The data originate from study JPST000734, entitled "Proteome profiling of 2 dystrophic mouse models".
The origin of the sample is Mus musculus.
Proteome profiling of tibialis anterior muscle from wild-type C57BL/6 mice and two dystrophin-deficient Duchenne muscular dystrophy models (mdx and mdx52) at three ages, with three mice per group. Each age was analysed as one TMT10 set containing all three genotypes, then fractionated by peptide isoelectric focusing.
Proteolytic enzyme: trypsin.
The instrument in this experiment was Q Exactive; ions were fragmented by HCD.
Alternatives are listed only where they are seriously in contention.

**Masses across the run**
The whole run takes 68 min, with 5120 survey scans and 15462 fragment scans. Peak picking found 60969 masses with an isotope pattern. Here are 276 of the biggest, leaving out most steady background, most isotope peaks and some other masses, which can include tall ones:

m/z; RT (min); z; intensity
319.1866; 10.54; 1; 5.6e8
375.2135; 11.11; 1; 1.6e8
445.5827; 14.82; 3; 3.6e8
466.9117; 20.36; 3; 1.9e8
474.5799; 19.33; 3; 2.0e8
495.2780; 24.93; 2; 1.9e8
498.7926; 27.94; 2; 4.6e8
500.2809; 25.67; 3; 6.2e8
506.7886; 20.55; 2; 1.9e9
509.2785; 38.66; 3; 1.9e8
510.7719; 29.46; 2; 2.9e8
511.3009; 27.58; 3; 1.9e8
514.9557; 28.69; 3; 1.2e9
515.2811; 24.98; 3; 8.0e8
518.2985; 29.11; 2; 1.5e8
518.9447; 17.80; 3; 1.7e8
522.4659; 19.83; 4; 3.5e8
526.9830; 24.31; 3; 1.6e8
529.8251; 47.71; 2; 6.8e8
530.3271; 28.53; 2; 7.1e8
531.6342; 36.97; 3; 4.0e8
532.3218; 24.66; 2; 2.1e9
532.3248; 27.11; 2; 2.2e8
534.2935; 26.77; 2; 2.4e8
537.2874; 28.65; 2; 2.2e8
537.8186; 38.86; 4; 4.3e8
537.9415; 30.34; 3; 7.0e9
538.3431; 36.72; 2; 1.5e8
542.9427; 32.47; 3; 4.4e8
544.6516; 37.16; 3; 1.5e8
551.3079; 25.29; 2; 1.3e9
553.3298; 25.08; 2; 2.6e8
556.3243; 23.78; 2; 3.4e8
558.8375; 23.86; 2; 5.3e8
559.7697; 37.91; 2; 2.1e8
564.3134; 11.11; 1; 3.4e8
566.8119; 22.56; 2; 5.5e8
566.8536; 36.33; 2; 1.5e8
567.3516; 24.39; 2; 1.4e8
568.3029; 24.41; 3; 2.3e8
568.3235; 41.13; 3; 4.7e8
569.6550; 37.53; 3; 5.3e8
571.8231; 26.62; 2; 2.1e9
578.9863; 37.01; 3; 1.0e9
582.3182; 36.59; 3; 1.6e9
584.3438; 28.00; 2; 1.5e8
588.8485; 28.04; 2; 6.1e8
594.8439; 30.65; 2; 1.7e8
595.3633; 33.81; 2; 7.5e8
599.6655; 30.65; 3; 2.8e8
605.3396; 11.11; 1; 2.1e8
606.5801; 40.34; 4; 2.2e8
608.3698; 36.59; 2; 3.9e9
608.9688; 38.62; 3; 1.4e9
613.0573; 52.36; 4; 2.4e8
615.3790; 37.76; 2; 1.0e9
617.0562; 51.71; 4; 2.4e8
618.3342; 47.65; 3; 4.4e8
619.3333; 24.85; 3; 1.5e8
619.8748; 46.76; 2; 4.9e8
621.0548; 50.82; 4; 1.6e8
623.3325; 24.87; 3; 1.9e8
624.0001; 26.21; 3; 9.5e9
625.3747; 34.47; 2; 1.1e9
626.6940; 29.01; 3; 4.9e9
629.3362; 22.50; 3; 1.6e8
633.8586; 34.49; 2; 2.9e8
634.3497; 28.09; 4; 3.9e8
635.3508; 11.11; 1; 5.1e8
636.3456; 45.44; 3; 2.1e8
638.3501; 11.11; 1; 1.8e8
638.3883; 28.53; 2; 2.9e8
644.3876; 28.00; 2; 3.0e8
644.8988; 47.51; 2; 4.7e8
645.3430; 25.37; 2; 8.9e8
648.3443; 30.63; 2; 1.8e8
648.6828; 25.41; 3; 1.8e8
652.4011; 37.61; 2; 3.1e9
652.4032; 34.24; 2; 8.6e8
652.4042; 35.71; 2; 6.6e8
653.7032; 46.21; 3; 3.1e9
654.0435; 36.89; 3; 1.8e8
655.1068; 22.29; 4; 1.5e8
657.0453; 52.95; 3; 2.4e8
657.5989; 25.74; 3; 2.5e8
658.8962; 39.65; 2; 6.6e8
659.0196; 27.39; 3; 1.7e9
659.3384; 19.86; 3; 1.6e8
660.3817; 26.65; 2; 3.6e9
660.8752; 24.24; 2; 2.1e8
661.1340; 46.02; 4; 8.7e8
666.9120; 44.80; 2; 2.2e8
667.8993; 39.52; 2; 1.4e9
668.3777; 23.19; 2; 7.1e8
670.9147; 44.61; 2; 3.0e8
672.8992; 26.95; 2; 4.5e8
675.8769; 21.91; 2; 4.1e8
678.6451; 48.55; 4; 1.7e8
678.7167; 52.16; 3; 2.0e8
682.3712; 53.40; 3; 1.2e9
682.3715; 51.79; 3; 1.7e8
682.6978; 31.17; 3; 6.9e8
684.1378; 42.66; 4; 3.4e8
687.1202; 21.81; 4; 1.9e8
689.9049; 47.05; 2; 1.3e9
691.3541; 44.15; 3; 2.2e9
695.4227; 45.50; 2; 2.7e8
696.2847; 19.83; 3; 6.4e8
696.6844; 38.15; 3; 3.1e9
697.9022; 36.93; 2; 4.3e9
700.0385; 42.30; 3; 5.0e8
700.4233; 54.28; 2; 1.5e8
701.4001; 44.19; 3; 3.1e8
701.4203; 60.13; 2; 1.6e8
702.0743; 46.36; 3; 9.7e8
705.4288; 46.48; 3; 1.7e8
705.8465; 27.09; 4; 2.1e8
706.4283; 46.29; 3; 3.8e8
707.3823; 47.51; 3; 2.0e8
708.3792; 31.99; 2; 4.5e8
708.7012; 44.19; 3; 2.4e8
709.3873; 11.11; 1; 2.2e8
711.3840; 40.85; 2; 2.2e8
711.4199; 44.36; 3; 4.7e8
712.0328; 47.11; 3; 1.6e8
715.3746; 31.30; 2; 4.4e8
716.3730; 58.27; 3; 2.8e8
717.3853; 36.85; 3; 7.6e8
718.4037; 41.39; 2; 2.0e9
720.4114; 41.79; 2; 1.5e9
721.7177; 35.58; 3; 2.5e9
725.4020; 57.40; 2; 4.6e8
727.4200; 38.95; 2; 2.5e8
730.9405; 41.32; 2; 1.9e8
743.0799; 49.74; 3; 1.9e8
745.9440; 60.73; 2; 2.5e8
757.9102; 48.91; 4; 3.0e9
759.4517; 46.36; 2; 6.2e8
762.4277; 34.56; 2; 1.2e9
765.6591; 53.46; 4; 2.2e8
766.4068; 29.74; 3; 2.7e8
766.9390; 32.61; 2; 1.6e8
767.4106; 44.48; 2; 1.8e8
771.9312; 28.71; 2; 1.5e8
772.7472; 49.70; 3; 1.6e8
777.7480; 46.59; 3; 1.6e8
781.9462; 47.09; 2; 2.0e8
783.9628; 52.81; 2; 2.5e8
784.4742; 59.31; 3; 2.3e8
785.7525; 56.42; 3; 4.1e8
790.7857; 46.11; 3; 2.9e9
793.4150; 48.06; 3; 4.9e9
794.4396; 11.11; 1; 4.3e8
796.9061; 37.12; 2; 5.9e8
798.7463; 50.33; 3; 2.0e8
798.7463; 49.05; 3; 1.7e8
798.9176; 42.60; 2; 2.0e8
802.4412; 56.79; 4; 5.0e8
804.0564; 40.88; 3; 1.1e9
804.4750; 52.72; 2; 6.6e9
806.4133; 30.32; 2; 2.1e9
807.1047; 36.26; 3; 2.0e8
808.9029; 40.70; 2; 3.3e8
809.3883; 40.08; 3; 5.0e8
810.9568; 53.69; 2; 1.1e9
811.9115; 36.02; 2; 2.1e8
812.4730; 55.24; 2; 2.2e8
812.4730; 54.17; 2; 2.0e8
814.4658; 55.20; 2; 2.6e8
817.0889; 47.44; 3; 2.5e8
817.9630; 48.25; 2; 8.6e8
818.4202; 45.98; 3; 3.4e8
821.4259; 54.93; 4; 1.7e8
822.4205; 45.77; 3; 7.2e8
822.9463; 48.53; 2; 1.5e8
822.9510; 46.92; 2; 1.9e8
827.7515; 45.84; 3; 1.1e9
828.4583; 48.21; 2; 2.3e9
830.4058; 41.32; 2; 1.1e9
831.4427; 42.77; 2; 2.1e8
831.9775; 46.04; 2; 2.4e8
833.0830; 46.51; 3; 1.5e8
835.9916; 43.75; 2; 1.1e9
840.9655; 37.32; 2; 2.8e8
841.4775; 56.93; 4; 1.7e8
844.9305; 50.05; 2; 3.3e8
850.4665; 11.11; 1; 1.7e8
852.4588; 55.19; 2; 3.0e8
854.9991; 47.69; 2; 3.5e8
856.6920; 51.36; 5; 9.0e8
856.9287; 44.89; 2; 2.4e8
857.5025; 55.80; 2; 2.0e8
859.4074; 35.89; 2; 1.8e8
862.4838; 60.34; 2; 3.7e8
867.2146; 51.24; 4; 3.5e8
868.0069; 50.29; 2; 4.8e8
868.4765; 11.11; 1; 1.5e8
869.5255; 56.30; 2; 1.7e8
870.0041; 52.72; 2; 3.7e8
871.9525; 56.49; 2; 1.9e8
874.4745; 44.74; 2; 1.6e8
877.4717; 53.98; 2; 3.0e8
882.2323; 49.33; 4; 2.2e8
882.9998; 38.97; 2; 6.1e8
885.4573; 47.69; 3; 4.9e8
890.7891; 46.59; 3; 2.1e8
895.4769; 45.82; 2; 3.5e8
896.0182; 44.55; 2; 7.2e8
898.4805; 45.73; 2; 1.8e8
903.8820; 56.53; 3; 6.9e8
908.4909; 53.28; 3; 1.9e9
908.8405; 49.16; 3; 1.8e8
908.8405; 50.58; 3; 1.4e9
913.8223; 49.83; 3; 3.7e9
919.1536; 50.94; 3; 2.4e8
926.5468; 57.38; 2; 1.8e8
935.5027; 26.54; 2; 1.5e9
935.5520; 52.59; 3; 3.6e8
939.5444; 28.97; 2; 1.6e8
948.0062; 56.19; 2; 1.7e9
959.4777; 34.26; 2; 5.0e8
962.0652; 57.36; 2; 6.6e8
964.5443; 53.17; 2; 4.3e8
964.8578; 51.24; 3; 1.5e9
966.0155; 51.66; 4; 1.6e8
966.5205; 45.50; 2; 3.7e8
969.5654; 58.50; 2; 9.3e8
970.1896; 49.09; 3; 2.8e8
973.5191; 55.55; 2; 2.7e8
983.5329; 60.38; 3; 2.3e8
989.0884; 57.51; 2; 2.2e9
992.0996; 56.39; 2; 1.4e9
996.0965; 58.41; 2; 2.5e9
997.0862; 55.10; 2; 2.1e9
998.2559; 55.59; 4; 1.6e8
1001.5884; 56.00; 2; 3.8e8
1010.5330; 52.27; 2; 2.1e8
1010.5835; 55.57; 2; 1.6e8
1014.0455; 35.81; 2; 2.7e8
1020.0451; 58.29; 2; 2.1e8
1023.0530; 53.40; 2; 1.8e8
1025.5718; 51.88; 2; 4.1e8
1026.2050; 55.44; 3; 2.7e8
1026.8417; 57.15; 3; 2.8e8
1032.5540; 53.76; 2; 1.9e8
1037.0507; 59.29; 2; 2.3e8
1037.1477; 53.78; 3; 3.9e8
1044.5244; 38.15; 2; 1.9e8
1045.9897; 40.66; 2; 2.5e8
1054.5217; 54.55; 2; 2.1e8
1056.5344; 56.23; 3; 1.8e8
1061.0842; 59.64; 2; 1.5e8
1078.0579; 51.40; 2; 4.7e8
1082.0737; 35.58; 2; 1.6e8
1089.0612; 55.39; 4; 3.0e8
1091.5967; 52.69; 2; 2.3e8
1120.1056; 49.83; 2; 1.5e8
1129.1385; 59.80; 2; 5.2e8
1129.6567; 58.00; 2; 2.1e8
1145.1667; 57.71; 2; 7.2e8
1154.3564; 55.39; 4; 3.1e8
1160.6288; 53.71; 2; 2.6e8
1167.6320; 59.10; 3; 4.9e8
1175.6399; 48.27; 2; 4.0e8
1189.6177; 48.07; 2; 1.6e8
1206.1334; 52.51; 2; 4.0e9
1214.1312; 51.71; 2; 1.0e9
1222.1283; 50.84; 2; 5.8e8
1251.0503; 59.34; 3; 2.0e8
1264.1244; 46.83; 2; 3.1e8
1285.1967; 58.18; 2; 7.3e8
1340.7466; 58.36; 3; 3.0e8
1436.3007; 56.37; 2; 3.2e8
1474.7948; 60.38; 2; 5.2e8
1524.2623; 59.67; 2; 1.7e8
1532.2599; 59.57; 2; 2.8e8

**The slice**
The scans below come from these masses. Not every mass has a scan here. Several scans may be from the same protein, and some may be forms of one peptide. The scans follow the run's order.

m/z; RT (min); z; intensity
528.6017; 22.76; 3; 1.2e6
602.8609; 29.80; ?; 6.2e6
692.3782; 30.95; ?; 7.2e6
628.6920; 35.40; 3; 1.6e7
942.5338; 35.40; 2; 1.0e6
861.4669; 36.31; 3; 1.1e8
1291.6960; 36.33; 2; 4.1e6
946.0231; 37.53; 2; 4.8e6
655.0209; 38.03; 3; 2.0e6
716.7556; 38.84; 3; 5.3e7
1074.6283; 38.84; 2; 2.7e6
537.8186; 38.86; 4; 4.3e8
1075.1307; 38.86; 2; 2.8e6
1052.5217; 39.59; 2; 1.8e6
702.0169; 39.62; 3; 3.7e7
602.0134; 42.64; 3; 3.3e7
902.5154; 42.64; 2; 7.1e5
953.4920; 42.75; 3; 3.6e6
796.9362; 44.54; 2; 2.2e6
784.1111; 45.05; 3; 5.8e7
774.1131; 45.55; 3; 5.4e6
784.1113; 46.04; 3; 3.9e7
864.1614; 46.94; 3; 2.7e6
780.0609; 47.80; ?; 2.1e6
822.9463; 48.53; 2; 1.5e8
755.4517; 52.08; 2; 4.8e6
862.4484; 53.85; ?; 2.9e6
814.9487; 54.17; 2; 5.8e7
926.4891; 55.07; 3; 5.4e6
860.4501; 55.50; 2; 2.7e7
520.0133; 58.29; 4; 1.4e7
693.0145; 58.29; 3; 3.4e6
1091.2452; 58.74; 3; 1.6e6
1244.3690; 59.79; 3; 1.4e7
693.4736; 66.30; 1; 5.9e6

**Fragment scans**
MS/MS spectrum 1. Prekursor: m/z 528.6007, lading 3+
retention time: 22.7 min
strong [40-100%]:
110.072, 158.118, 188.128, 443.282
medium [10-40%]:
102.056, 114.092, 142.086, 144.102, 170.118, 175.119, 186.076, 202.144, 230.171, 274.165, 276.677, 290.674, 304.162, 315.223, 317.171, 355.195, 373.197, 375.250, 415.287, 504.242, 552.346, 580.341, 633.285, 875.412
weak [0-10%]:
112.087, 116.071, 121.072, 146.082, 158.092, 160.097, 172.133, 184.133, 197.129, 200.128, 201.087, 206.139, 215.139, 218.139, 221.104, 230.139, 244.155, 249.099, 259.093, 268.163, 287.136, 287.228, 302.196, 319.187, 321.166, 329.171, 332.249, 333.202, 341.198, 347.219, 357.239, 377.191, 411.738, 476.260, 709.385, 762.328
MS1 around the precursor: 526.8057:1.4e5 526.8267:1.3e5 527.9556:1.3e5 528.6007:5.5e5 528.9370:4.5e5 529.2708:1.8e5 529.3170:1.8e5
Peptide candidates: not identified

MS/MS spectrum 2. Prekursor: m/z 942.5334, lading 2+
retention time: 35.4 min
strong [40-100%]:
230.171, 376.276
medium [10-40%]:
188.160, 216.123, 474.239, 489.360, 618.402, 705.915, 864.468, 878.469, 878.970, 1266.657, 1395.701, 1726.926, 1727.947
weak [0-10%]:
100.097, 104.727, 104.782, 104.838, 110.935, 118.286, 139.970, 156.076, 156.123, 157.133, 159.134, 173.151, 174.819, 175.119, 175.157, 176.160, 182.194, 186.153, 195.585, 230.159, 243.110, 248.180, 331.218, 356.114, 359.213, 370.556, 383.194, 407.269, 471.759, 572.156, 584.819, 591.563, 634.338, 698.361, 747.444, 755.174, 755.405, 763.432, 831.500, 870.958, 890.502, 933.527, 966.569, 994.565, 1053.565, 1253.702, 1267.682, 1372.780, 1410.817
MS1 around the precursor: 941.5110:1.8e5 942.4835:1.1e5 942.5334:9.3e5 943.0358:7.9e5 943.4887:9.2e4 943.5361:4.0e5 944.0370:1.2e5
Peptide candidates:
#1 (+229.16)-EDK(+229.16)YE(+14.02)EEIK(+229.16) (85%)
Interpreted peaks:
230.17 → tag ion
376.28 → y1
705.92 → y7²⁺
474.24 → b2
618.40 → y3
489.36 → y2
1395.70 → b7
1266.66 → b6
831.50 → b3
698.36 → b7²⁺
933.53 → p-H2O²⁺
966.57 → a4
890.50 → y5
763.43 → y8²⁺
359.21 → b1
331.22 → a1
1410.82 → y7
994.57 → b4
1053.57 → y6
747.44 → y4

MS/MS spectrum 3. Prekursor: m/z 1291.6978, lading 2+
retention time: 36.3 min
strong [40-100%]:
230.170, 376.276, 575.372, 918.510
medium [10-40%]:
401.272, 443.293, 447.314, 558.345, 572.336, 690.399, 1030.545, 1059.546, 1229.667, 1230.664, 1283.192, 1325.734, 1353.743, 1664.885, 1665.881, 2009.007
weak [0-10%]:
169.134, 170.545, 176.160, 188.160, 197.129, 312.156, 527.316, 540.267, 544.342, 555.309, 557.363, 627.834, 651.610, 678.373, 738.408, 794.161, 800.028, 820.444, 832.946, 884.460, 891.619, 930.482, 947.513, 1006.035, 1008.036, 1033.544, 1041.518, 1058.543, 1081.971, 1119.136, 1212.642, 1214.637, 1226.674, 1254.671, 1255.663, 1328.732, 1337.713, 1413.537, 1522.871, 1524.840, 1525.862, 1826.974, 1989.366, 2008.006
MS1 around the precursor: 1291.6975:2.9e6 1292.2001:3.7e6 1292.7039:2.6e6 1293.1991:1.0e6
Peptide candidates:
#1 (+229.16)-GREPSSSQPVVPVDVEDQAK(+229.16) (99%)
Interpreted peaks:
575.37 → y3
230.17 → tag ion
376.28 → y1
918.51 → y6
1230.66 → y9 13C
1325.73 → a11
447.31 → y2
690.40 → y4
1229.67 → y9
558.35 → y3-NH3
1665.88 → b14 13C
1664.89 → b14
1353.74 → b11
1030.55 → a8
1283.19 → p-NH3²⁺
443.29 → b2
572.34 → b3
1059.55 → b18-H2O²⁺
1058.54 → b8
1524.84 → y12
930.48 → b7
312.16 → int PVD
557.36 → y3-H2O
627.83 → b10²⁺
1328.73 → y10
1041.52 → b8-NH3
1255.66 → b10 13C
544.34 → a3
738.41 → b5-H2O
1254.67 → b10
540.27 → int PVDVE
555.31 → b3-NH3
1226.67 → a10
2008.01 → b17
1212.64 → y9-NH3
1826.97 → y15
1033.54 → y7
169.13 → int PV-CO
197.13 → int PV
832.95 → b14²⁺
1006.04 → y17²⁺

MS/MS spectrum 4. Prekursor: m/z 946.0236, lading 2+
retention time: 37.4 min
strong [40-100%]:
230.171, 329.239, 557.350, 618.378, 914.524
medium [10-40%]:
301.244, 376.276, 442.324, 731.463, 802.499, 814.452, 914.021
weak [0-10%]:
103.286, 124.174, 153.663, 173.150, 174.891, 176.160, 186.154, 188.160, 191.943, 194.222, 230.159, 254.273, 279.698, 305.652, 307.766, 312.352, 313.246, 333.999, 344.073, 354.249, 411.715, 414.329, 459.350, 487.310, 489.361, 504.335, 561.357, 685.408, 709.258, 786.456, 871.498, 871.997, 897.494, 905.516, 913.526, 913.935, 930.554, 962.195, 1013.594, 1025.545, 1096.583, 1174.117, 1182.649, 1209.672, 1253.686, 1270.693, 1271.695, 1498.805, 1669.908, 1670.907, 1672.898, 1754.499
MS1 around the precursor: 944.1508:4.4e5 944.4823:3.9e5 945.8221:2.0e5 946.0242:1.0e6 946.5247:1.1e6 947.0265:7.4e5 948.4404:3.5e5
Peptide candidates:
#1 (+229.16)-VIDQEM(+15.99)QAIGGQK(+229.16) (99%)
Interpreted peaks:
230.17 → tag ion
557.35 → b3
914.52 → p-CH4SO²⁺ 13C
329.24 → b1
618.38 → y4
301.24 → a1
914.02 → p-CH4SO²⁺
376.28 → y1
442.32 → b2
802.50 → y6
814.45 → b5
731.46 → y5
561.36 → y3
1096.58 → b8-CH4SO
1013.59 → y8-CH4SO
1025.55 → b7-CH4SO
685.41 → b4
786.46 → a5
504.34 → y2
1209.67 → b9-CH4SO
930.55 → y7
913.53 → y7-NH3
897.49 → b6-CH4SO
414.33 → a2
1270.69 → y10-CH4SO
1498.81 → y12-CH4SO
487.31 → y2-NH3

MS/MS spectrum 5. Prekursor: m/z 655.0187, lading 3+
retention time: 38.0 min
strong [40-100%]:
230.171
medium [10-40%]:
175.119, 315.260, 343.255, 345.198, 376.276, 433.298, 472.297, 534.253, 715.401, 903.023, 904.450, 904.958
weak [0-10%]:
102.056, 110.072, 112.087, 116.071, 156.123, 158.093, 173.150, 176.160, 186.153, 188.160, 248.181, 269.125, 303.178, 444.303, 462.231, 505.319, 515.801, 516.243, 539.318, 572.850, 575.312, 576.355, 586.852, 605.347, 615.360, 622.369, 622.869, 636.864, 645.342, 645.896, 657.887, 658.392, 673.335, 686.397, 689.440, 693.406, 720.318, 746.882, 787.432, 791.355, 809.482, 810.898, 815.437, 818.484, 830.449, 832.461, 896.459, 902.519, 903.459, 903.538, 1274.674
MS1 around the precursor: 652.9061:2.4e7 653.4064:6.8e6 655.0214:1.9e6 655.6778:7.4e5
Peptide candidates:
#1 (+229.16)-LEE(+14.02)AEK(+229.16)AADE(+14.02)SER (65%)
#2 (+229.16)-LEE(+14.02)AEK(+229.16)AADESE(+14.02)R (20%)
Interpreted peaks (best match):
230.17 → tag ion
534.25 → y4
175.12 → y1
715.40 → b9²⁺
472.30 → b2
343.26 → b1
315.26 → a1
615.36 → b3
158.09 → y1-NH3
586.85 → b6²⁺
815.44 → b5
622.87 → b7²⁺ 13C
686.40 → b4
622.37 → b7²⁺
516.24 → y4-H2O
444.30 → a2
658.39 → b8²⁺ 13C
102.06 → immonium E
112.09 → immonium R-NH3
720.32 → y6
810.90 → y12²⁺
657.89 → b8²⁺
830.45 → b11²⁺
791.36 → y7

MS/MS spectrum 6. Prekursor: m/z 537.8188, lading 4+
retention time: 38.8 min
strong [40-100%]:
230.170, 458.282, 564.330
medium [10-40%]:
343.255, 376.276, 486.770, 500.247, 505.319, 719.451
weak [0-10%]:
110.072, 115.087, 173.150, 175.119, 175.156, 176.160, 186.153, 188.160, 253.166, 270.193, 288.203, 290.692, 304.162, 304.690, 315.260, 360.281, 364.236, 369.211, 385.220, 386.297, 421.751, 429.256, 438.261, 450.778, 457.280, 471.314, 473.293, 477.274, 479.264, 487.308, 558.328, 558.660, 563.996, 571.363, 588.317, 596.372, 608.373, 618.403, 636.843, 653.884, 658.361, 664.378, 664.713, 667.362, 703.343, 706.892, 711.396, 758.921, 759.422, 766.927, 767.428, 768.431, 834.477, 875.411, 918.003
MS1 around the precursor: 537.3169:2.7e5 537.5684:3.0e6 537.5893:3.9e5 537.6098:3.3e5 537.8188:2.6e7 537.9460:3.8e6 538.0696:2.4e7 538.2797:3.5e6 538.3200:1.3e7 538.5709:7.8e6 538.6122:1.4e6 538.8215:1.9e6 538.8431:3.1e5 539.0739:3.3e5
Peptide candidates:
#1 (+229.16)-LDLRDDK(+229.16)DTIEK(+229.16) (99%)
Interpreted peaks:
458.28 → b2
564.33 → y10³⁺
230.17 → tag ion
719.45 → y4
343.26 → b1
505.32 → y2
376.28 → y1
500.25 → int DLRD
253.17 → y2²⁺
315.26 → a1
477.27 → b8³⁺
596.37 → y6²⁺
479.26 → b6²⁺
618.40 → y3
711.40 → y8²⁺
473.29 → int DK(+229.16)
653.88 → y7²⁺
385.22 → int DLR
270.19 → int LR
834.48 → y5
487.31 → y2-H2O
421.75 → b5²⁺
703.34 → int DDK(+229.16)D
588.32 → int DDK(+229.16)
706.89 → b8-NH3²⁺
571.36 → b3
364.24 → b4²⁺

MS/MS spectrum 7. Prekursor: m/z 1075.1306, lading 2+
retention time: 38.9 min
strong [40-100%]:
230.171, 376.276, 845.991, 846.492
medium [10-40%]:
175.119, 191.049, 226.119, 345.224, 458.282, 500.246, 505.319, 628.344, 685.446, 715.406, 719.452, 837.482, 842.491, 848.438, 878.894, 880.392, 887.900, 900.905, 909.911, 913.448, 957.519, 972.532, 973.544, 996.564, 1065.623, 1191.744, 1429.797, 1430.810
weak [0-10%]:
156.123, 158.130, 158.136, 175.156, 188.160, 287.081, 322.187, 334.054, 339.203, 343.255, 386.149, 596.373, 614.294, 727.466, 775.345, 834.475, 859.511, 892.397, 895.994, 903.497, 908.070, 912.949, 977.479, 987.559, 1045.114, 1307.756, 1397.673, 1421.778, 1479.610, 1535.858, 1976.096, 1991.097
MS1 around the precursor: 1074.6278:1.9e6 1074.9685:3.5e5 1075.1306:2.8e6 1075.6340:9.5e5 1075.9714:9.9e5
Peptide candidates:
#1 (+229.16)-LDLRDDK(+229.16)DTIEK(+229.16) via the M+1 peak (99%)
Interpreted peaks:
230.17 → tag ion
846.49 → y10²⁺ 13C
845.99 → y10²⁺
376.28 → y1
957.52 → b6
719.45 → y4
458.28 → b2
1191.74 → y6
505.32 → y2
842.49 → b5
500.25 → int DLRD
715.41 → b8²⁺
1065.62 → p-H2O²⁺
1430.81 → b8 13C
837.48 → y10-NH3²⁺
1429.80 → b8
343.26 → b1
834.48 → y5
727.47 → b4
1421.78 → y8
596.37 → y6²⁺
903.50 → y11²⁺

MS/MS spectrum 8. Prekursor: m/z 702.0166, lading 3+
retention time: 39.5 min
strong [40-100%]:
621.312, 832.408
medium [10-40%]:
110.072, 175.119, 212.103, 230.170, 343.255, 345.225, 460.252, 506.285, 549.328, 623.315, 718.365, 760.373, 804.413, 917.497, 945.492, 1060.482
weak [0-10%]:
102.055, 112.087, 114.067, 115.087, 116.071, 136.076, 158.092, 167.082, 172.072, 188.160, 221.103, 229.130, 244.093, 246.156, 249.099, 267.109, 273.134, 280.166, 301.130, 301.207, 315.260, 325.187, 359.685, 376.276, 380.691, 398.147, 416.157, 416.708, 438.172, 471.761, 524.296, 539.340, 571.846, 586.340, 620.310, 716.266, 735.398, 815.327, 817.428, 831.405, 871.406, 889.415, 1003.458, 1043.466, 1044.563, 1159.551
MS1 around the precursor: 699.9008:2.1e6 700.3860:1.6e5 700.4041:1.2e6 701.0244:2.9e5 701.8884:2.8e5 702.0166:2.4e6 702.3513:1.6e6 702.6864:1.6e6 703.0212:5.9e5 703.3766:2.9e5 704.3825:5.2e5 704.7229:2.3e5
Peptide candidates:
#1 (+229.16)-IM(+31.99)DPNIVGNEHYDVAR (90%)
Interpreted peaks:
621.31 → b3
832.41 → b5
345.23 → y3
230.17 → tag ion
623.32 → y5
110.07 → immonium H
175.12 → y1
1060.48 → y9
506.29 → b2
212.10 → int PN
760.37 → y6
945.49 → b6
460.25 → y4
804.41 → a5
343.26 → b1
718.37 → b4
917.50 → a6
1159.55 → y10
158.09 → y1-NH3
249.10 → int EH-H2O
380.69 → y6²⁺
315.26 → a1
229.13 → y2-NH3
246.16 → y2
1003.46 → y8
438.17 → int GNEH
889.42 → y7
301.13 → int HY
325.19 → int PNI
172.07 → int GN
112.09 → immonium R-NH3
267.11 → int EH
871.41 → y7-H2O
273.13 → int HY-CO
102.06 → immonium E
244.09 → int NE
416.16 → int HYD
136.08 → immonium Y
1044.56 → b7

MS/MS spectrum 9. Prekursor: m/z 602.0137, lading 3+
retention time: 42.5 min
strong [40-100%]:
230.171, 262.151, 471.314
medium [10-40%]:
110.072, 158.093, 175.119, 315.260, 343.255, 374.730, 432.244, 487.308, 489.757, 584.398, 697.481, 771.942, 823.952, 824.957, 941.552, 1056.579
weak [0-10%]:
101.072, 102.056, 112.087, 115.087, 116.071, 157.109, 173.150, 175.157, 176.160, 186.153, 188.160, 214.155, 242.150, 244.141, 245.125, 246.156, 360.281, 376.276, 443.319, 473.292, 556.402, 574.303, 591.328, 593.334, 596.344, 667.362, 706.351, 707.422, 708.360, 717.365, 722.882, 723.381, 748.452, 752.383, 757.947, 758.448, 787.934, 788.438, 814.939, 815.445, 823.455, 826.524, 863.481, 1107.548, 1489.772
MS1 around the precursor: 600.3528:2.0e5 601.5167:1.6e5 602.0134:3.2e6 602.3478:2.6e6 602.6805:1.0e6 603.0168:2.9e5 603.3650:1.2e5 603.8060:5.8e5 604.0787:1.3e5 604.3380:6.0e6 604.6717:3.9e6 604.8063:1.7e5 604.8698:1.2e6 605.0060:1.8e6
Peptide candidates:
#1 (+229.16)-LQLLEDDK(+229.16)ESR (99%)
Interpreted peaks:
230.17 → tag ion
262.15 → y2
471.31 → b2
374.73 → y4²⁺
584.40 → b3
175.12 → y1
432.24 → y5²⁺
343.26 → b1
487.31 → int K(+229.16)E
315.26 → a1
158.09 → y1-NH3
697.48 → b4
1056.58 → b7
941.55 → b6
771.94 → b9²⁺
489.76 → y6²⁺
245.13 → y2-NH3
112.09 → immonium R-NH3
556.40 → a3
826.52 → b5
707.42 → b8²⁺
443.32 → a2
101.07 → immonium Q
748.45 → y4
723.38 → y10-NH3²⁺ 13C
863.48 → y5
102.06 → immonium E
722.88 → y10-NH3²⁺
717.37 → int EDDK(+229.16)
244.14 → y2-H2O
242.15 → int QL
214.16 → int QL-CO
667.36 → y9²⁺
473.29 → int DK(+229.16)
157.11 → y1-H2O
1107.55 → y7

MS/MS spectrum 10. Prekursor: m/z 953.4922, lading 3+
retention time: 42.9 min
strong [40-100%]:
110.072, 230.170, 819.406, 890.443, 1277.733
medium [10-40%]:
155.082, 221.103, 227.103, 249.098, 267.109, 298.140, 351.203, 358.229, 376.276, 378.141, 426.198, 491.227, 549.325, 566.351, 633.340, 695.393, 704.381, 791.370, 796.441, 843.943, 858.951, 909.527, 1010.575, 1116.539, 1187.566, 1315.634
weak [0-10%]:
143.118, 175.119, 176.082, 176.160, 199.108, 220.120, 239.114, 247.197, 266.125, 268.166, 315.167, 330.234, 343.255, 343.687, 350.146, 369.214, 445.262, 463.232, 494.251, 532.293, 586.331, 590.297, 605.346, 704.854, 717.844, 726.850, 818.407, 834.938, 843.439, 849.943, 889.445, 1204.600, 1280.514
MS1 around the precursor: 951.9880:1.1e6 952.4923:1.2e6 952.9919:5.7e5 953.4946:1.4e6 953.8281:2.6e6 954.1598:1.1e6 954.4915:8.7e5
Peptide candidates:
#1 (+229.16)-QSSTADAPEAQHEPGITITEW(+3.99)K(+229.16) (90%)
Interpreted peaks:
110.07 → immonium H
819.41 → b6
890.44 → b7
230.17 → tag ion
1277.73 → y9
227.10 → int PE
566.35 → y2
376.28 → y1
358.23 → b1
249.10 → int HE-H2O
796.44 → y4
1315.63 → b11
267.11 → int HE
298.14 → int APE
1010.58 → y6
791.37 → b13²⁺
426.20 → int PEAQ
155.08 → int PG
549.33 → y2-NH3
695.39 → y3
633.34 → b4
1116.54 → b9
704.38 → b5
1187.57 → b10
909.53 → y5
199.11 → int PE-CO
445.26 → b2
239.11 → int HE-CO
532.29 → b3
330.23 → a1
726.85 → b12²⁺
268.17 → int PGI
266.13 → int QH
369.21 → int PGIT
605.35 → a4
717.84 → b12-H2O²⁺

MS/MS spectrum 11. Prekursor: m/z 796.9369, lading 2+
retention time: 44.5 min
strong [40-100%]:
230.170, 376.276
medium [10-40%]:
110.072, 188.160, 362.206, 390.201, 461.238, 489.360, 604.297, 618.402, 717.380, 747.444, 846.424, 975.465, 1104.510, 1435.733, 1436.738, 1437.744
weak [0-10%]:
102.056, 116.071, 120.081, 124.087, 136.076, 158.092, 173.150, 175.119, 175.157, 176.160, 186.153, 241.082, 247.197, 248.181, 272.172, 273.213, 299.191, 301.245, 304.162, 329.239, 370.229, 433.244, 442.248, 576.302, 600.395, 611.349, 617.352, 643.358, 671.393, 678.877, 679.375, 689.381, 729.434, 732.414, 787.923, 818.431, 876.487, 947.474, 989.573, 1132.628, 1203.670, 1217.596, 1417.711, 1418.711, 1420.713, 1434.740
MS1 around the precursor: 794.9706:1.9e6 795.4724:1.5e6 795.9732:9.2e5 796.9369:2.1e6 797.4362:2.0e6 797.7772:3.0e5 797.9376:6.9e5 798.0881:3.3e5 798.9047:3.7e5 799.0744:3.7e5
Peptide candidates:
#1 (+229.16)-C(+57.02)AE(+14.02)LEEELK(+229.16) (90%)
Interpreted peaks:
230.17 → tag ion
376.28 → y1
390.20 → b1
604.30 → b3
489.36 → y2
461.24 → b2
362.21 → a1
1104.51 → b7
717.38 → b4
846.42 → b5
975.47 → b6
618.40 → y3
747.44 → y4
876.49 → y5
433.24 → a2
989.57 → y6
576.30 → a3
689.38 → a4
1203.67 → y8
1217.60 → b8
1132.63 → y7
600.40 → y3-H2O
787.92 → p-H2O²⁺
818.43 → a5
102.06 → immonium E
729.43 → y4-H2O
947.47 → a6

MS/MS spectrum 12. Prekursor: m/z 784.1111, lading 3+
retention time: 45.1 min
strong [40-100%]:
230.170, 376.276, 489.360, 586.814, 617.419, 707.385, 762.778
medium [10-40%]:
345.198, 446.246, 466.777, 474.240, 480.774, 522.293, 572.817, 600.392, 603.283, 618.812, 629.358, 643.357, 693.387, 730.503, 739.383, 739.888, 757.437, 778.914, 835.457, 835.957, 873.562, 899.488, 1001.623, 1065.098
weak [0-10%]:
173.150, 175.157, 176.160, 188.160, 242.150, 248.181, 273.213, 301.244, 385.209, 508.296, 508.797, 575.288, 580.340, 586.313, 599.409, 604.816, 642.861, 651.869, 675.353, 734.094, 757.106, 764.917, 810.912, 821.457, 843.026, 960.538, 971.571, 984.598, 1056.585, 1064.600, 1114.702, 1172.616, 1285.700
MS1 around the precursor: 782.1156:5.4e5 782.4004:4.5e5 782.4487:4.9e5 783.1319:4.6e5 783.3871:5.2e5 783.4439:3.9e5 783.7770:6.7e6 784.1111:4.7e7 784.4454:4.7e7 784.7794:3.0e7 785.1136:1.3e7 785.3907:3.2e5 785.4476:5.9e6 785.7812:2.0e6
Peptide candidates:
#1 (+229.16)-DEEK(+229.16)M(+15.99)ELQE(+14.02)IQLK(+229.16) (45%)
#2 (+229.16)-DEEK(+229.16)M(+15.99)EIQE(+14.02)IQLK(+229.16) (45%)
Interpreted peaks (best match):
230.17 → tag ion
376.28 → y1
489.36 → y2
617.42 → y3
762.78 → p-CH4SO³⁺
730.50 → y4
345.20 → b1
873.56 → y5
603.28 → b3
474.24 → b2
618.81 → b6²⁺
600.39 → y3-NH3
480.77 → b4²⁺
1001.62 → y6
446.25 → a2
739.89 → b8²⁺ 13C
739.38 → b8²⁺
575.29 → a3
599.41 → y3-H2O
984.60 → y6-NH3
810.91 → b9²⁺
1114.70 → y7
385.21 → int LQE(+14.02)
1172.62 → b6-CH4SO
1285.70 → b7-CH4SO
960.54 → b4
675.35 → b7²⁺

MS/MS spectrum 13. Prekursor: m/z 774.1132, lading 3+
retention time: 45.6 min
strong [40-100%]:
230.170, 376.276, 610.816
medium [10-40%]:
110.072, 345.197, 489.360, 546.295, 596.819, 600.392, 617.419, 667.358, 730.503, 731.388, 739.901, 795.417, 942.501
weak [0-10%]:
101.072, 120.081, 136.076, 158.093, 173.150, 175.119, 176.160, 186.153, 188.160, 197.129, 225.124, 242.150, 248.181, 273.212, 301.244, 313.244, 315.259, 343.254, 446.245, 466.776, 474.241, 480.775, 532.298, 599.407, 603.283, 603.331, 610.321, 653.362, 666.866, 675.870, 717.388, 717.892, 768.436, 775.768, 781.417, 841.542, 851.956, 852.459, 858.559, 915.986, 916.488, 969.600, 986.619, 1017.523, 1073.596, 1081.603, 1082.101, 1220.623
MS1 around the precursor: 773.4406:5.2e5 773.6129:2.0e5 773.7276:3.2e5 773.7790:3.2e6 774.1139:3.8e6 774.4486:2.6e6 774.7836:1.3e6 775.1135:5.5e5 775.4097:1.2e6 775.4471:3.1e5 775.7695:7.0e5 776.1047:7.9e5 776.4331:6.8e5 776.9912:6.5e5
Peptide candidates:
#1 (+229.16)-DEEK(+229.16)MELQEIQLK(+229.16) (45%)
#2 (+229.16)-DEEK(+229.16)MEIQEIQLK(+229.16) (45%)
Interpreted peaks (best match):
230.17 → tag ion
376.28 → y1
610.82 → b6²⁺
489.36 → y2
617.42 → y3
731.39 → b8²⁺
345.20 → b1
600.39 → y3-NH3
730.50 → y4
667.36 → b7²⁺
546.30 → b5²⁺
480.78 → b4²⁺
603.28 → b3
474.24 → b2
852.46 → b10²⁺
242.15 → int LQ
768.44 → p-NH3³⁺
916.49 → b11²⁺
599.41 → y3-H2O
841.54 → y5-H2O
1220.62 → b6
446.25 → a2
969.60 → y6-H2O
101.07 → immonium Q

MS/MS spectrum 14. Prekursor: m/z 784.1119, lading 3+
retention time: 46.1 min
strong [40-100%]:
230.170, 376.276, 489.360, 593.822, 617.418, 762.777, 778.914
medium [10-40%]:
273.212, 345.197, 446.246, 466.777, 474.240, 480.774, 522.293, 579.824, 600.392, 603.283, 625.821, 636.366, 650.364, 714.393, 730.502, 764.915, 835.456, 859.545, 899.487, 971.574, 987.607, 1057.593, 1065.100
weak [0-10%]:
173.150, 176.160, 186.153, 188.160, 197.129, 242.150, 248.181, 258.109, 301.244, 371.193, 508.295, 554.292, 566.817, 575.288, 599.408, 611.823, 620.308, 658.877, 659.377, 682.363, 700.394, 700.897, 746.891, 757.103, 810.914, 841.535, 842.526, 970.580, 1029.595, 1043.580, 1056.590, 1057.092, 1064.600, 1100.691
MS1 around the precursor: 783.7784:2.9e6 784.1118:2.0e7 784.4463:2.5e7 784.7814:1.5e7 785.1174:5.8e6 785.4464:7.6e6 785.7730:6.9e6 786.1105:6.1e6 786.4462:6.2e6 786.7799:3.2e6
Peptide candidates:
#1 (+229.16)-DEEK(+229.16)M(+15.99)E(+14.02)LQEIQLK(+229.16) (45%)
#2 (+229.16)-DEEK(+229.16)M(+15.99)E(+14.02)IQEIQLK(+229.16) (45%)
Interpreted peaks (best match):
230.17 → tag ion
376.28 → y1
489.36 → y2
617.42 → y3
762.78 → p-CH4SO³⁺
345.20 → b1
730.50 → y4
474.24 → b2
480.77 → b4²⁺
859.55 → y5
600.39 → y3-NH3
603.28 → b3
987.61 → y6
446.25 → a2
625.82 → b6²⁺
599.41 → y3-H2O
970.58 → y6-NH3
554.29 → b5²⁺
575.29 → a3
842.53 → y5-NH3
810.91 → b9²⁺
242.15 → int LQ
1100.69 → y7
841.54 → y5-H2O
371.19 → int LQE
682.36 → b7²⁺
258.11 → int QE
1043.58 → b5-CH4SO

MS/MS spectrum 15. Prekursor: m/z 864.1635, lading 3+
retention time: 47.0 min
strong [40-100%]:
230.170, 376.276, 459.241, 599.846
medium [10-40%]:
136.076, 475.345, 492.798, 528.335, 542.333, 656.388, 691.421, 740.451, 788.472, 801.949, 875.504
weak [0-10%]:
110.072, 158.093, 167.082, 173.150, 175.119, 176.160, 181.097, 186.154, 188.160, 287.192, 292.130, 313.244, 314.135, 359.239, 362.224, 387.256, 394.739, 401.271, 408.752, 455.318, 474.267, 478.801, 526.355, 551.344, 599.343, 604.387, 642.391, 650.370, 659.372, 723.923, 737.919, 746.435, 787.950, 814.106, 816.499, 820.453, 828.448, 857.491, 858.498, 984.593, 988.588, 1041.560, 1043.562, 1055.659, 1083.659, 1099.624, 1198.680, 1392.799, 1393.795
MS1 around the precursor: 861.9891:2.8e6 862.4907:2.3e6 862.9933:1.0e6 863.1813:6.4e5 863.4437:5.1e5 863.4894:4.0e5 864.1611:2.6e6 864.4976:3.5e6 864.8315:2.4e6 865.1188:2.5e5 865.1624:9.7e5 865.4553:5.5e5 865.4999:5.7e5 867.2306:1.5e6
Peptide candidates:
#1 (+229.16)-GGDK(+229.16)PAVDLYQLSPSEVK(+229.16) (99%)
Interpreted peaks:
599.85 → b8²⁺
230.17 → tag ion
459.24 → b3
376.28 → y1
788.47 → y5
475.35 → y2
492.80 → b6²⁺
875.50 → y6
542.33 → b7²⁺
656.39 → b9²⁺
801.95 → b11²⁺
136.08 → immonium Y
691.42 → y4
737.92 → b10²⁺
604.39 → y3
988.59 → y7
408.75 → b4²⁺
292.13 → int YQ
984.59 → b6
816.50 → b4
1393.80 → y10 13C
1198.68 → b8
1083.66 → b7
455.32 → int K(+229.16)P
526.36 → int K(+229.16)PA
1392.80 → y10
858.50 → b12²⁺
314.14 → int PSE
1055.66 → a7
857.49 → y6-H2O
394.74 → y5²⁺
287.19 → b1
1099.62 → y8-NH3

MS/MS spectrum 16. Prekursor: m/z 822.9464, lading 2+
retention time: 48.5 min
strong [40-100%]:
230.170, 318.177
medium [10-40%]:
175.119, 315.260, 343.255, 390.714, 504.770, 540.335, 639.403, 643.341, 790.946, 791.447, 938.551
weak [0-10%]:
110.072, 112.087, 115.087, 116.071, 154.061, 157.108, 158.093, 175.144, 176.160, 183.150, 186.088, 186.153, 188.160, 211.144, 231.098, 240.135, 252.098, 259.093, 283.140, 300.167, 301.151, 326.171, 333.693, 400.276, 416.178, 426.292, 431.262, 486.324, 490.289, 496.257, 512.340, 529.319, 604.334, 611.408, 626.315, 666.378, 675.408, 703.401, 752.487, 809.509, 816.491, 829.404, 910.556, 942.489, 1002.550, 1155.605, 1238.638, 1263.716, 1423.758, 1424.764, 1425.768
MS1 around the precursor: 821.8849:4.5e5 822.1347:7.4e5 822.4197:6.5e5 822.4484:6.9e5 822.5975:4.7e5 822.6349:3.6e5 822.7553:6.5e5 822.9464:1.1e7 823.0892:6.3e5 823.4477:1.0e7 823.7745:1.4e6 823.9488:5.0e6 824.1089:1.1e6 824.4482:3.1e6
Peptide candidates:
#1 (+229.16)-IM(+15.99)NVIGEPIDE(+14.02)R (90%)
Interpreted peaks:
318.18 → y2
230.17 → tag ion
315.26 → a1
343.26 → b1
791.45 → p-CH4SO²⁺ 13C
175.12 → y1
643.34 → y5
540.34 → b3-CH4SO
790.95 → p-CH4SO²⁺
639.40 → b4-CH4SO
938.55 → b7-CH4SO
300.17 → y2-H2O
301.15 → y2-NH3
752.49 → b5-CH4SO
326.17 → int PID
426.29 → b2-CH4SO
809.51 → b6-CH4SO
1238.64 → y11-CH4SO
158.09 → y1-NH3
1263.72 → b10-CH4SO
829.40 → y7
703.40 → b4
942.49 → y8
626.32 → y5-NH3
183.15 → int PI-CO
604.33 → b3
157.11 → y1-H2O
112.09 → immonium R-NH3
416.18 → y3-NH3
675.41 → a4
1002.55 → b7
259.09 → int DE(+14.02)
490.29 → b2
231.10 → int DE(+14.02)-CO
816.49 → b5
211.14 → int PI
1155.61 → y10

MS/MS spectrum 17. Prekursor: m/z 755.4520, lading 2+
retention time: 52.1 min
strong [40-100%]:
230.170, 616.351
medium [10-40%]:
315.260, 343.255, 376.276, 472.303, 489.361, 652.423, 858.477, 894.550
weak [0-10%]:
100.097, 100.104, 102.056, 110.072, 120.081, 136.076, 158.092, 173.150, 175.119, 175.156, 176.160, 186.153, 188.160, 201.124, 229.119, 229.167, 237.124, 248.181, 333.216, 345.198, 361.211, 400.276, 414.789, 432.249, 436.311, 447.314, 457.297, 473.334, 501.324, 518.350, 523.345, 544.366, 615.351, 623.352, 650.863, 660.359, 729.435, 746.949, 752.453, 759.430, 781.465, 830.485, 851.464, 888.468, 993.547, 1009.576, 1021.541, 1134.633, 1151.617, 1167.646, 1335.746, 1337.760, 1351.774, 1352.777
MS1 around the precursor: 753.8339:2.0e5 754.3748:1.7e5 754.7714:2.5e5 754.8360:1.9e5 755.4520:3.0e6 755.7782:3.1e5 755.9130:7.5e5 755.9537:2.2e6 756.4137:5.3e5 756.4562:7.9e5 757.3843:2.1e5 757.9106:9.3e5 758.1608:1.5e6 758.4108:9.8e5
Peptide candidates:
#1 (+229.16)-LGTDLEYLK(+229.16) (99%)
Interpreted peaks:
230.17 → tag ion
616.35 → b4
376.28 → y1
652.42 → y3
315.26 → a1
858.48 → b6
343.26 → b1
489.36 → y2
894.55 → y5
1021.54 → b7
400.28 → b2
136.08 → immonium Y
1167.65 → y8
501.32 → b3
729.44 → b5
830.49 → a6
781.47 → y4
473.33 → a3
1134.63 → b8
993.55 → a7
1009.58 → y6
201.12 → int DL-CO
229.12 → int DL
102.06 → immonium E

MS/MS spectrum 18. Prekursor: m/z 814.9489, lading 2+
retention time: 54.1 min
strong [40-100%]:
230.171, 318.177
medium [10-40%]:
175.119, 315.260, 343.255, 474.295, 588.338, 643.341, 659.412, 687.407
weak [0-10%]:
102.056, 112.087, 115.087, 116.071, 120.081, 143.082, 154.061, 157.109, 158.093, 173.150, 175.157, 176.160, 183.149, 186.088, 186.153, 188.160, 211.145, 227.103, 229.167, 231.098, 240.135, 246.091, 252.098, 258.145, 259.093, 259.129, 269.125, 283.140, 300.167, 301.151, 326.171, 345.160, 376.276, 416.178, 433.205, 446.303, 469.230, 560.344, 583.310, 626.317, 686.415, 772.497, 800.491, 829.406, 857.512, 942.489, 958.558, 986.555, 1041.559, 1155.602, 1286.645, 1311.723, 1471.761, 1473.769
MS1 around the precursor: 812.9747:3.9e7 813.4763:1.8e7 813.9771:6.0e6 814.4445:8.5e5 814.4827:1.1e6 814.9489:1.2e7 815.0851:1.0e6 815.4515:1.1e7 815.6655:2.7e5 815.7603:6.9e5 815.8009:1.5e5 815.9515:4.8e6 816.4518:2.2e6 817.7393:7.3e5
Against scan 16, the neutral mass is about 16.00 Da lighter. Shared peaks include that scan's b1, y1, y2, y5, y7, y8 and y10. Shifted by that mass: scan 16's b2 to 474.30, b3 to 588.34, b4 to 687.41, b5 to 800.49, b7 to 986.56.
Peptide candidates:
#1 (+229.16)-IMNVIGEPIDE(+14.02)R (90%)
Interpreted peaks:
318.18 → y2
230.17 → tag ion
588.34 → b3
343.26 → b1
687.41 → b4
315.26 → a1
175.12 → y1
643.34 → y5
474.30 → b2
659.41 → a4
800.49 → b5
986.56 → b7
300.17 → y2-H2O
301.15 → y2-NH3
326.17 → int PID
857.51 → b6
158.09 → y1-NH3
560.34 → a3
1286.65 → y11
183.15 → int PI-CO
942.49 → y8
829.41 → y7
958.56 → a7
231.10 → int DE(+14.02)-CO
259.09 → int DE(+14.02)
626.32 → y5-NH3
112.09 → immonium R-NH3
1155.60 → y10
1311.72 → b10
157.11 → y1-H2O
211.15 → int PI
446.30 → a2
433.21 → y3
416.18 → y3-NH3
246.09 → int MN
772.50 → a5
345.16 → int MNV
227.10 → int EP
1041.56 → y9
469.23 → int PIDE(+14.02)
102.06 → immonium E

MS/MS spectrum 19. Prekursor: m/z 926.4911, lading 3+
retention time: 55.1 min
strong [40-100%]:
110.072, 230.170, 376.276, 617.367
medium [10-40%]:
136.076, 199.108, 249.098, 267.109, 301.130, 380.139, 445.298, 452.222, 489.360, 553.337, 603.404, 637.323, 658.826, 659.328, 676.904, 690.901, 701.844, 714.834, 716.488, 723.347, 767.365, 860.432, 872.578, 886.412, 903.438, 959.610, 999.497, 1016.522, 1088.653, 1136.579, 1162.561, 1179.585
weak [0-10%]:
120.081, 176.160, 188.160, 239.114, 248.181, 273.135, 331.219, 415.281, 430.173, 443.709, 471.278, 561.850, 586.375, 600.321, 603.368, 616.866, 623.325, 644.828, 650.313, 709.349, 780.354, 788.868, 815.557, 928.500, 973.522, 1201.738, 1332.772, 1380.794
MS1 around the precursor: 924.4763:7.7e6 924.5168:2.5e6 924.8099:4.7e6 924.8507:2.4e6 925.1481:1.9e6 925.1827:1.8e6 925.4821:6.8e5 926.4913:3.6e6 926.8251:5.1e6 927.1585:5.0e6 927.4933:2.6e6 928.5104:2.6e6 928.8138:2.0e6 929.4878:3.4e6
Peptide candidates:
#1 (+229.16)-TREGN(+0.98)DLYHEMIESGVINLK(+229.16) (80%)
#2 (+229.16)-TR(+0.98)EGNDLYHEMIESGVINLK(+229.16) (10%)
Interpreted peaks (best match):
110.07 → immonium H
230.17 → tag ion
376.28 → y1
603.40 → y3
716.49 → y4
903.44 → b6
489.36 → y2
723.35 → b10²⁺
267.11 → int HE
136.08 → immonium Y
1179.59 → b8
1016.52 → b7
959.61 → y7
886.41 → b6-NH3
872.58 → y6
714.83 → b10-NH3²⁺
659.33 → b9²⁺ 13C
658.83 → b9²⁺
1088.65 → y8
249.10 → int HE-H2O
1162.56 → b8-NH3
301.13 → int YH
999.50 → b7-NH3
452.22 → b6²⁺
430.17 → int YHE
239.11 → int HE-CO
650.31 → b9-NH3²⁺
331.22 → b1
1201.74 → y9
273.14 → int YH-CO
788.87 → b11²⁺
815.56 → y5
443.71 → b6-NH3²⁺
586.38 → y3-NH3
780.35 → b11-NH3²⁺
1332.77 → y10

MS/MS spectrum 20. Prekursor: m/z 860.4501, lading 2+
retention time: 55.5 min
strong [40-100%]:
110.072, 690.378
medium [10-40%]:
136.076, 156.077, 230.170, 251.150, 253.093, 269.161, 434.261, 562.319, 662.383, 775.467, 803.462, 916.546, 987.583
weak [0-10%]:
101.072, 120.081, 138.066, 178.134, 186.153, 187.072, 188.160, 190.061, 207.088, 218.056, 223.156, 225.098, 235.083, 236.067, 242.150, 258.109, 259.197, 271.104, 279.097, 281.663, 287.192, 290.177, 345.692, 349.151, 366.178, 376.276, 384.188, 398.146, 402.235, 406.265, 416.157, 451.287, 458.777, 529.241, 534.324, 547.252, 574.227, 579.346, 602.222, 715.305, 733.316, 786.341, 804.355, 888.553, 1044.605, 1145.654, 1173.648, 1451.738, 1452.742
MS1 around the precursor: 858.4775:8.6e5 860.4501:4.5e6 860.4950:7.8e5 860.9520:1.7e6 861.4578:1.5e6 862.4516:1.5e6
Peptide candidates:
#1 (+229.16)-GFQQILAGEYDHL (99%)
Interpreted peaks:
110.07 → immonium H
690.38 → b4
803.46 → b5
269.16 → y2
253.09 → int DH
916.55 → b6
562.32 → b3
230.17 → tag ion
251.15 → y2-H2O
434.26 → b2
775.47 → a5
987.58 → b7
136.08 → immonium Y
662.38 → a4
287.19 → b1
406.27 → a2
225.10 → int DH-CO
416.16 → int YDH
384.19 → y3
1173.65 → b9
534.32 → a3
1044.61 → b8
366.18 → y3-H2O
120.08 → immonium F
187.07 → int GE
1452.74 → b11 13C
1451.74 → b11
529.24 → y4-H2O
259.20 → a1
547.25 → y4
258.11 → int AGE
888.55 → a6
804.36 → y7
733.32 → y6
715.31 → y6-H2O
786.34 → y7-H2O
101.07 → immonium Q
242.15 → int QI
279.10 → int YD
1145.65 → a9

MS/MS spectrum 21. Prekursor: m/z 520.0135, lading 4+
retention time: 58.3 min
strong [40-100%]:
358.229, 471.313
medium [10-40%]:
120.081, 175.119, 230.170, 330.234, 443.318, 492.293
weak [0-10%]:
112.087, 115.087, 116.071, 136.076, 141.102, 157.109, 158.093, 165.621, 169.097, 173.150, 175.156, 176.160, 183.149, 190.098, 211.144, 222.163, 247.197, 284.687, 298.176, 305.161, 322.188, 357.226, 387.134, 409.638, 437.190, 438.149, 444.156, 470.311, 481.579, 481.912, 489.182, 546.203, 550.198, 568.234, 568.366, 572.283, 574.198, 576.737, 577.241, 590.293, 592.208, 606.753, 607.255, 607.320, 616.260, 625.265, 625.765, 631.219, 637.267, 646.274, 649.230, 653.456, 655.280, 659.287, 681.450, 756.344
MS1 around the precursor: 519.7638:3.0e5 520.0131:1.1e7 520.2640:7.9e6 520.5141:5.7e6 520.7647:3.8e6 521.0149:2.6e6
Peptide candidates:
#1 (+229.16)-QLPLSPAYFGEDGIFR, carrying a calcium ion in place of two protons (+37.947 Da) at an undetermined site (90%)
Interpreted peaks:
358.23 → b1
471.31 → b2
330.23 → a1
492.29 → y4
230.17 → tag ion
175.12 → y1
120.08 → immonium F
443.32 → a2
322.19 → y2
305.16 → y2-NH3
590.29 → y5-NH3
681.45 → b4
183.15 → int LP-CO
158.09 → y1-NH3
169.10 → int PA
607.32 → y5
136.08 → immonium Y
655.28 → y11²⁺
112.09 → immonium R-NH3
646.27 → y11-H2O²⁺
653.46 → a4
141.10 → int PA-CO
568.37 → b3
607.26 → y10²⁺ 13C
211.14 → int LP
157.11 → y1-H2O
606.75 → y10²⁺
298.18 → int PLS

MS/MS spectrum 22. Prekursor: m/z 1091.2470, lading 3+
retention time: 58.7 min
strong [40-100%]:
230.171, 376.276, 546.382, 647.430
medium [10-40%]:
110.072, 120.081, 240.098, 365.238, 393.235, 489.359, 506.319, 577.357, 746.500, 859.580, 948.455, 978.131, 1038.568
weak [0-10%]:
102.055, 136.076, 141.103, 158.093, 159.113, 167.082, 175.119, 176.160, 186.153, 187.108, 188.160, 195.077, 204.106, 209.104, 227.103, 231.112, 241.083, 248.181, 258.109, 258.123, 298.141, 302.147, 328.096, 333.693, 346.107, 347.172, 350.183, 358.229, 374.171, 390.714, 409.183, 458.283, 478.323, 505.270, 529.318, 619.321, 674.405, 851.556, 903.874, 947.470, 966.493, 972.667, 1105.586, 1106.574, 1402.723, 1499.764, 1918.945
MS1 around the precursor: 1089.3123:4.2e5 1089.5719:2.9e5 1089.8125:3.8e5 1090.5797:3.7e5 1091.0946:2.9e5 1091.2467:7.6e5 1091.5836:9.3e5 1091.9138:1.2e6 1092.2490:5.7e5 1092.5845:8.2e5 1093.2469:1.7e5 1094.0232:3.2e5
Peptide candidates:
#1 QFAPIHAEAPEFIEM(+15.99)SVEQEILVTGIK(+229.16) (80%)
#2 QFAPIHAEAP(+15.99)EFIEMSVEQEILVTGIK(+229.16) (5%)
Interpreted peaks (best match):
376.28 → y1
546.38 → y3
230.17 → tag ion
647.43 → y4
489.36 → y2
746.50 → y5
110.07 → immonium H
120.08 → immonium F
859.58 → y6
365.24 → y5-NH3²⁺
240.10 → int EQ-H2O
948.46 → b9-NH3
227.10 → int PE
374.17 → int PEF
258.11 → int EQ
619.32 → int PIHAEA
187.11 → int SV
972.67 → y7
347.17 → b3
159.11 → int SV-CO
209.10 → int HA
478.32 → y7-NH3²⁺
947.47 → b9-H2O
102.06 → immonium E
298.14 → int EAP
258.12 → b2-H2O
409.18 → int HAEA

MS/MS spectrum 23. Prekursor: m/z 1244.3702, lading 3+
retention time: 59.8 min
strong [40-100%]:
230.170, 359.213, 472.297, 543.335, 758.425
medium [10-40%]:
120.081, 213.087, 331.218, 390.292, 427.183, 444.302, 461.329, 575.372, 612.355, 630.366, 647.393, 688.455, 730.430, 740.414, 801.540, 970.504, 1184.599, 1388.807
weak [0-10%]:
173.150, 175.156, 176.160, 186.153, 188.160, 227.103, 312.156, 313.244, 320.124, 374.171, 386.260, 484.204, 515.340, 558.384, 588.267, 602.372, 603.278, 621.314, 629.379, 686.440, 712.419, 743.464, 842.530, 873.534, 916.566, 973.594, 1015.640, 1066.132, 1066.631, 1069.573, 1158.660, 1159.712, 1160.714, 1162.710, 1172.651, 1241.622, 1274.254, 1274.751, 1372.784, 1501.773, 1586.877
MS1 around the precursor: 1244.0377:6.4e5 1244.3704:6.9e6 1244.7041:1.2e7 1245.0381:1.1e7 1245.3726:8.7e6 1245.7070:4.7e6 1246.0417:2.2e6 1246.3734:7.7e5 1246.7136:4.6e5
Peptide candidates: no reliable match

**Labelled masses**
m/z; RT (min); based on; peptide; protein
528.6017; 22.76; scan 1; unknown; -
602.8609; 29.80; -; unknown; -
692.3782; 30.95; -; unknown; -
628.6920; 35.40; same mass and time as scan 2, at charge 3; (+229.16)-EDK(+229.16)YE(+14.02)EEIK(+229.16); Tpm1 (or a close relative)
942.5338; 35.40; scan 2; (+229.16)-EDK(+229.16)YE(+14.02)EEIK(+229.16); Tpm1 (or a close relative)
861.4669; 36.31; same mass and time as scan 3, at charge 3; (+229.16)-GREPSSSQPVVPVDVEDQAK(+229.16); Pbxip1
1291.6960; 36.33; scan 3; (+229.16)-GREPSSSQPVVPVDVEDQAK(+229.16); Pbxip1
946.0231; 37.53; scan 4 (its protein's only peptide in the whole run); (+229.16)-VIDQEM(+15.99)QAIGGQK(+229.16); Pars2 (rests on one peptide)
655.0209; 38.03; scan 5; (+229.16)-LEE(+14.02)AEK(+229.16)AADE(+14.02)SER (site uncertain); Tpm1 (or a close relative)
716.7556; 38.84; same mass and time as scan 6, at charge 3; (+229.16)-LDLRDDK(+229.16)DTIEK(+229.16); Rac1 (or a close relative)
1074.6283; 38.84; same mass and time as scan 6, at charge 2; (+229.16)-LDLRDDK(+229.16)DTIEK(+229.16); Rac1 (or a close relative)
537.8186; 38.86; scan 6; (+229.16)-LDLRDDK(+229.16)DTIEK(+229.16); Rac1 (or a close relative)
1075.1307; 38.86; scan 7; (+229.16)-LDLRDDK(+229.16)DTIEK(+229.16) via the M+1 peak; Rac1 (or a close relative)
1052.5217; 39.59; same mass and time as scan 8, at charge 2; (+229.16)-IM(+31.99)DPNIVGNEHYDVAR; Atp5f1b
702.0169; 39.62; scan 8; (+229.16)-IM(+31.99)DPNIVGNEHYDVAR; Atp5f1b
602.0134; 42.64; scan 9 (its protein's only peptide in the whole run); (+229.16)-LQLLEDDK(+229.16)ESR; Parp1 (rests on one peptide)
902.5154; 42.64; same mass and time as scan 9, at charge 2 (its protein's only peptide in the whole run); (+229.16)-LQLLEDDK(+229.16)ESR; Parp1 (rests on one peptide)
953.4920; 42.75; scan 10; (+229.16)-QSSTADAPEAQHEPGITITEW(+3.99)K(+229.16); Phkb
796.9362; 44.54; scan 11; (+229.16)-C(+57.02)AE(+14.02)LEEELK(+229.16); Tpm1
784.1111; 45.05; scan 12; (+229.16)-DEEK(+229.16)M(+15.99)ELQE(+14.02)IQLK(+229.16) (I or L uncertain); Tpm1 (or a close relative)
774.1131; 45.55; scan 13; (+229.16)-DEEK(+229.16)MELQEIQLK(+229.16) (I or L uncertain); Tpm1 (or a close relative)
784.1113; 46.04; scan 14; (+229.16)-DEEK(+229.16)M(+15.99)E(+14.02)LQEIQLK(+229.16) (I or L uncertain); Tpm1 (or a close relative)
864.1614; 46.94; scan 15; (+229.16)-GGDK(+229.16)PAVDLYQLSPSEVK(+229.16); Phkb
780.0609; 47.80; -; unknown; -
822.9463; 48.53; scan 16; (+229.16)-IM(+15.99)NVIGEPIDE(+14.02)R; Atp5f1b
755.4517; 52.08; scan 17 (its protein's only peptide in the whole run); (+229.16)-LGTDLEYLK(+229.16); Ogt (rests on one peptide)
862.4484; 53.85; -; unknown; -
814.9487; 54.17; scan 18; (+229.16)-IMNVIGEPIDE(+14.02)R; Atp5f1b
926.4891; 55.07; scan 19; (+229.16)-TREGN(+0.98)DLYHEMIESGVINLK(+229.16) (site uncertain); Atp5f1b
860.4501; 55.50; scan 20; (+229.16)-GFQQILAGEYDHL; Atp5f1b
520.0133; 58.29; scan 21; (+229.16)-QLPLSPAYFGEDGIFR with a calcium ion in place of two protons (+37.947 Da) (unlocalised); Pbxip1
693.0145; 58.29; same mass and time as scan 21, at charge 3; (+229.16)-QLPLSPAYFGEDGIFR plus a calcium ion in place of two protons (+37.947 Da), site not determined; Pbxip1
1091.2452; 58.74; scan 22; QFAPIHAEAPEFIEM(+15.99)SVEQEILVTGIK(+229.16) (site uncertain); Atp5f1b
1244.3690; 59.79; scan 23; unknown; -
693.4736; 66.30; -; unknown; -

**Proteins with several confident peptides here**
- Scans 2, 5, 11, 12, 13 and 14: 4 peptides of Tropomyosin alpha-1 chain (Tpm1, P58771). These scans cover residues 113-125, 137-149, 190-198 and 218-226 of its 284 residues. 3 of the peptides could also come from a close relative.
- Scans 3 and 21: 2 peptides of Pre-B-cell leukemia transcription factor-interacting protein 1 (Pbxip1, Q3TVI8). These scans cover residues 160-179 and 631-646 of its 727 residues.
- Scans 8, 16, 18, 19, 20 and 22: 5 peptides of ATP synthase F(1) complex catalytic subunit beta, mitochondrial (Atp5f1b, P56480). These scans cover residues 144-155, 162-188, 240-259, 407-422 and 490-502 of its 529 residues.
- Scans 10 and 15: 2 peptides of Phosphorylase b kinase regulatory subunit beta (Phkb, Q7TSH2). These scans cover residues 691-712 and 883-900 of its 1085 residues.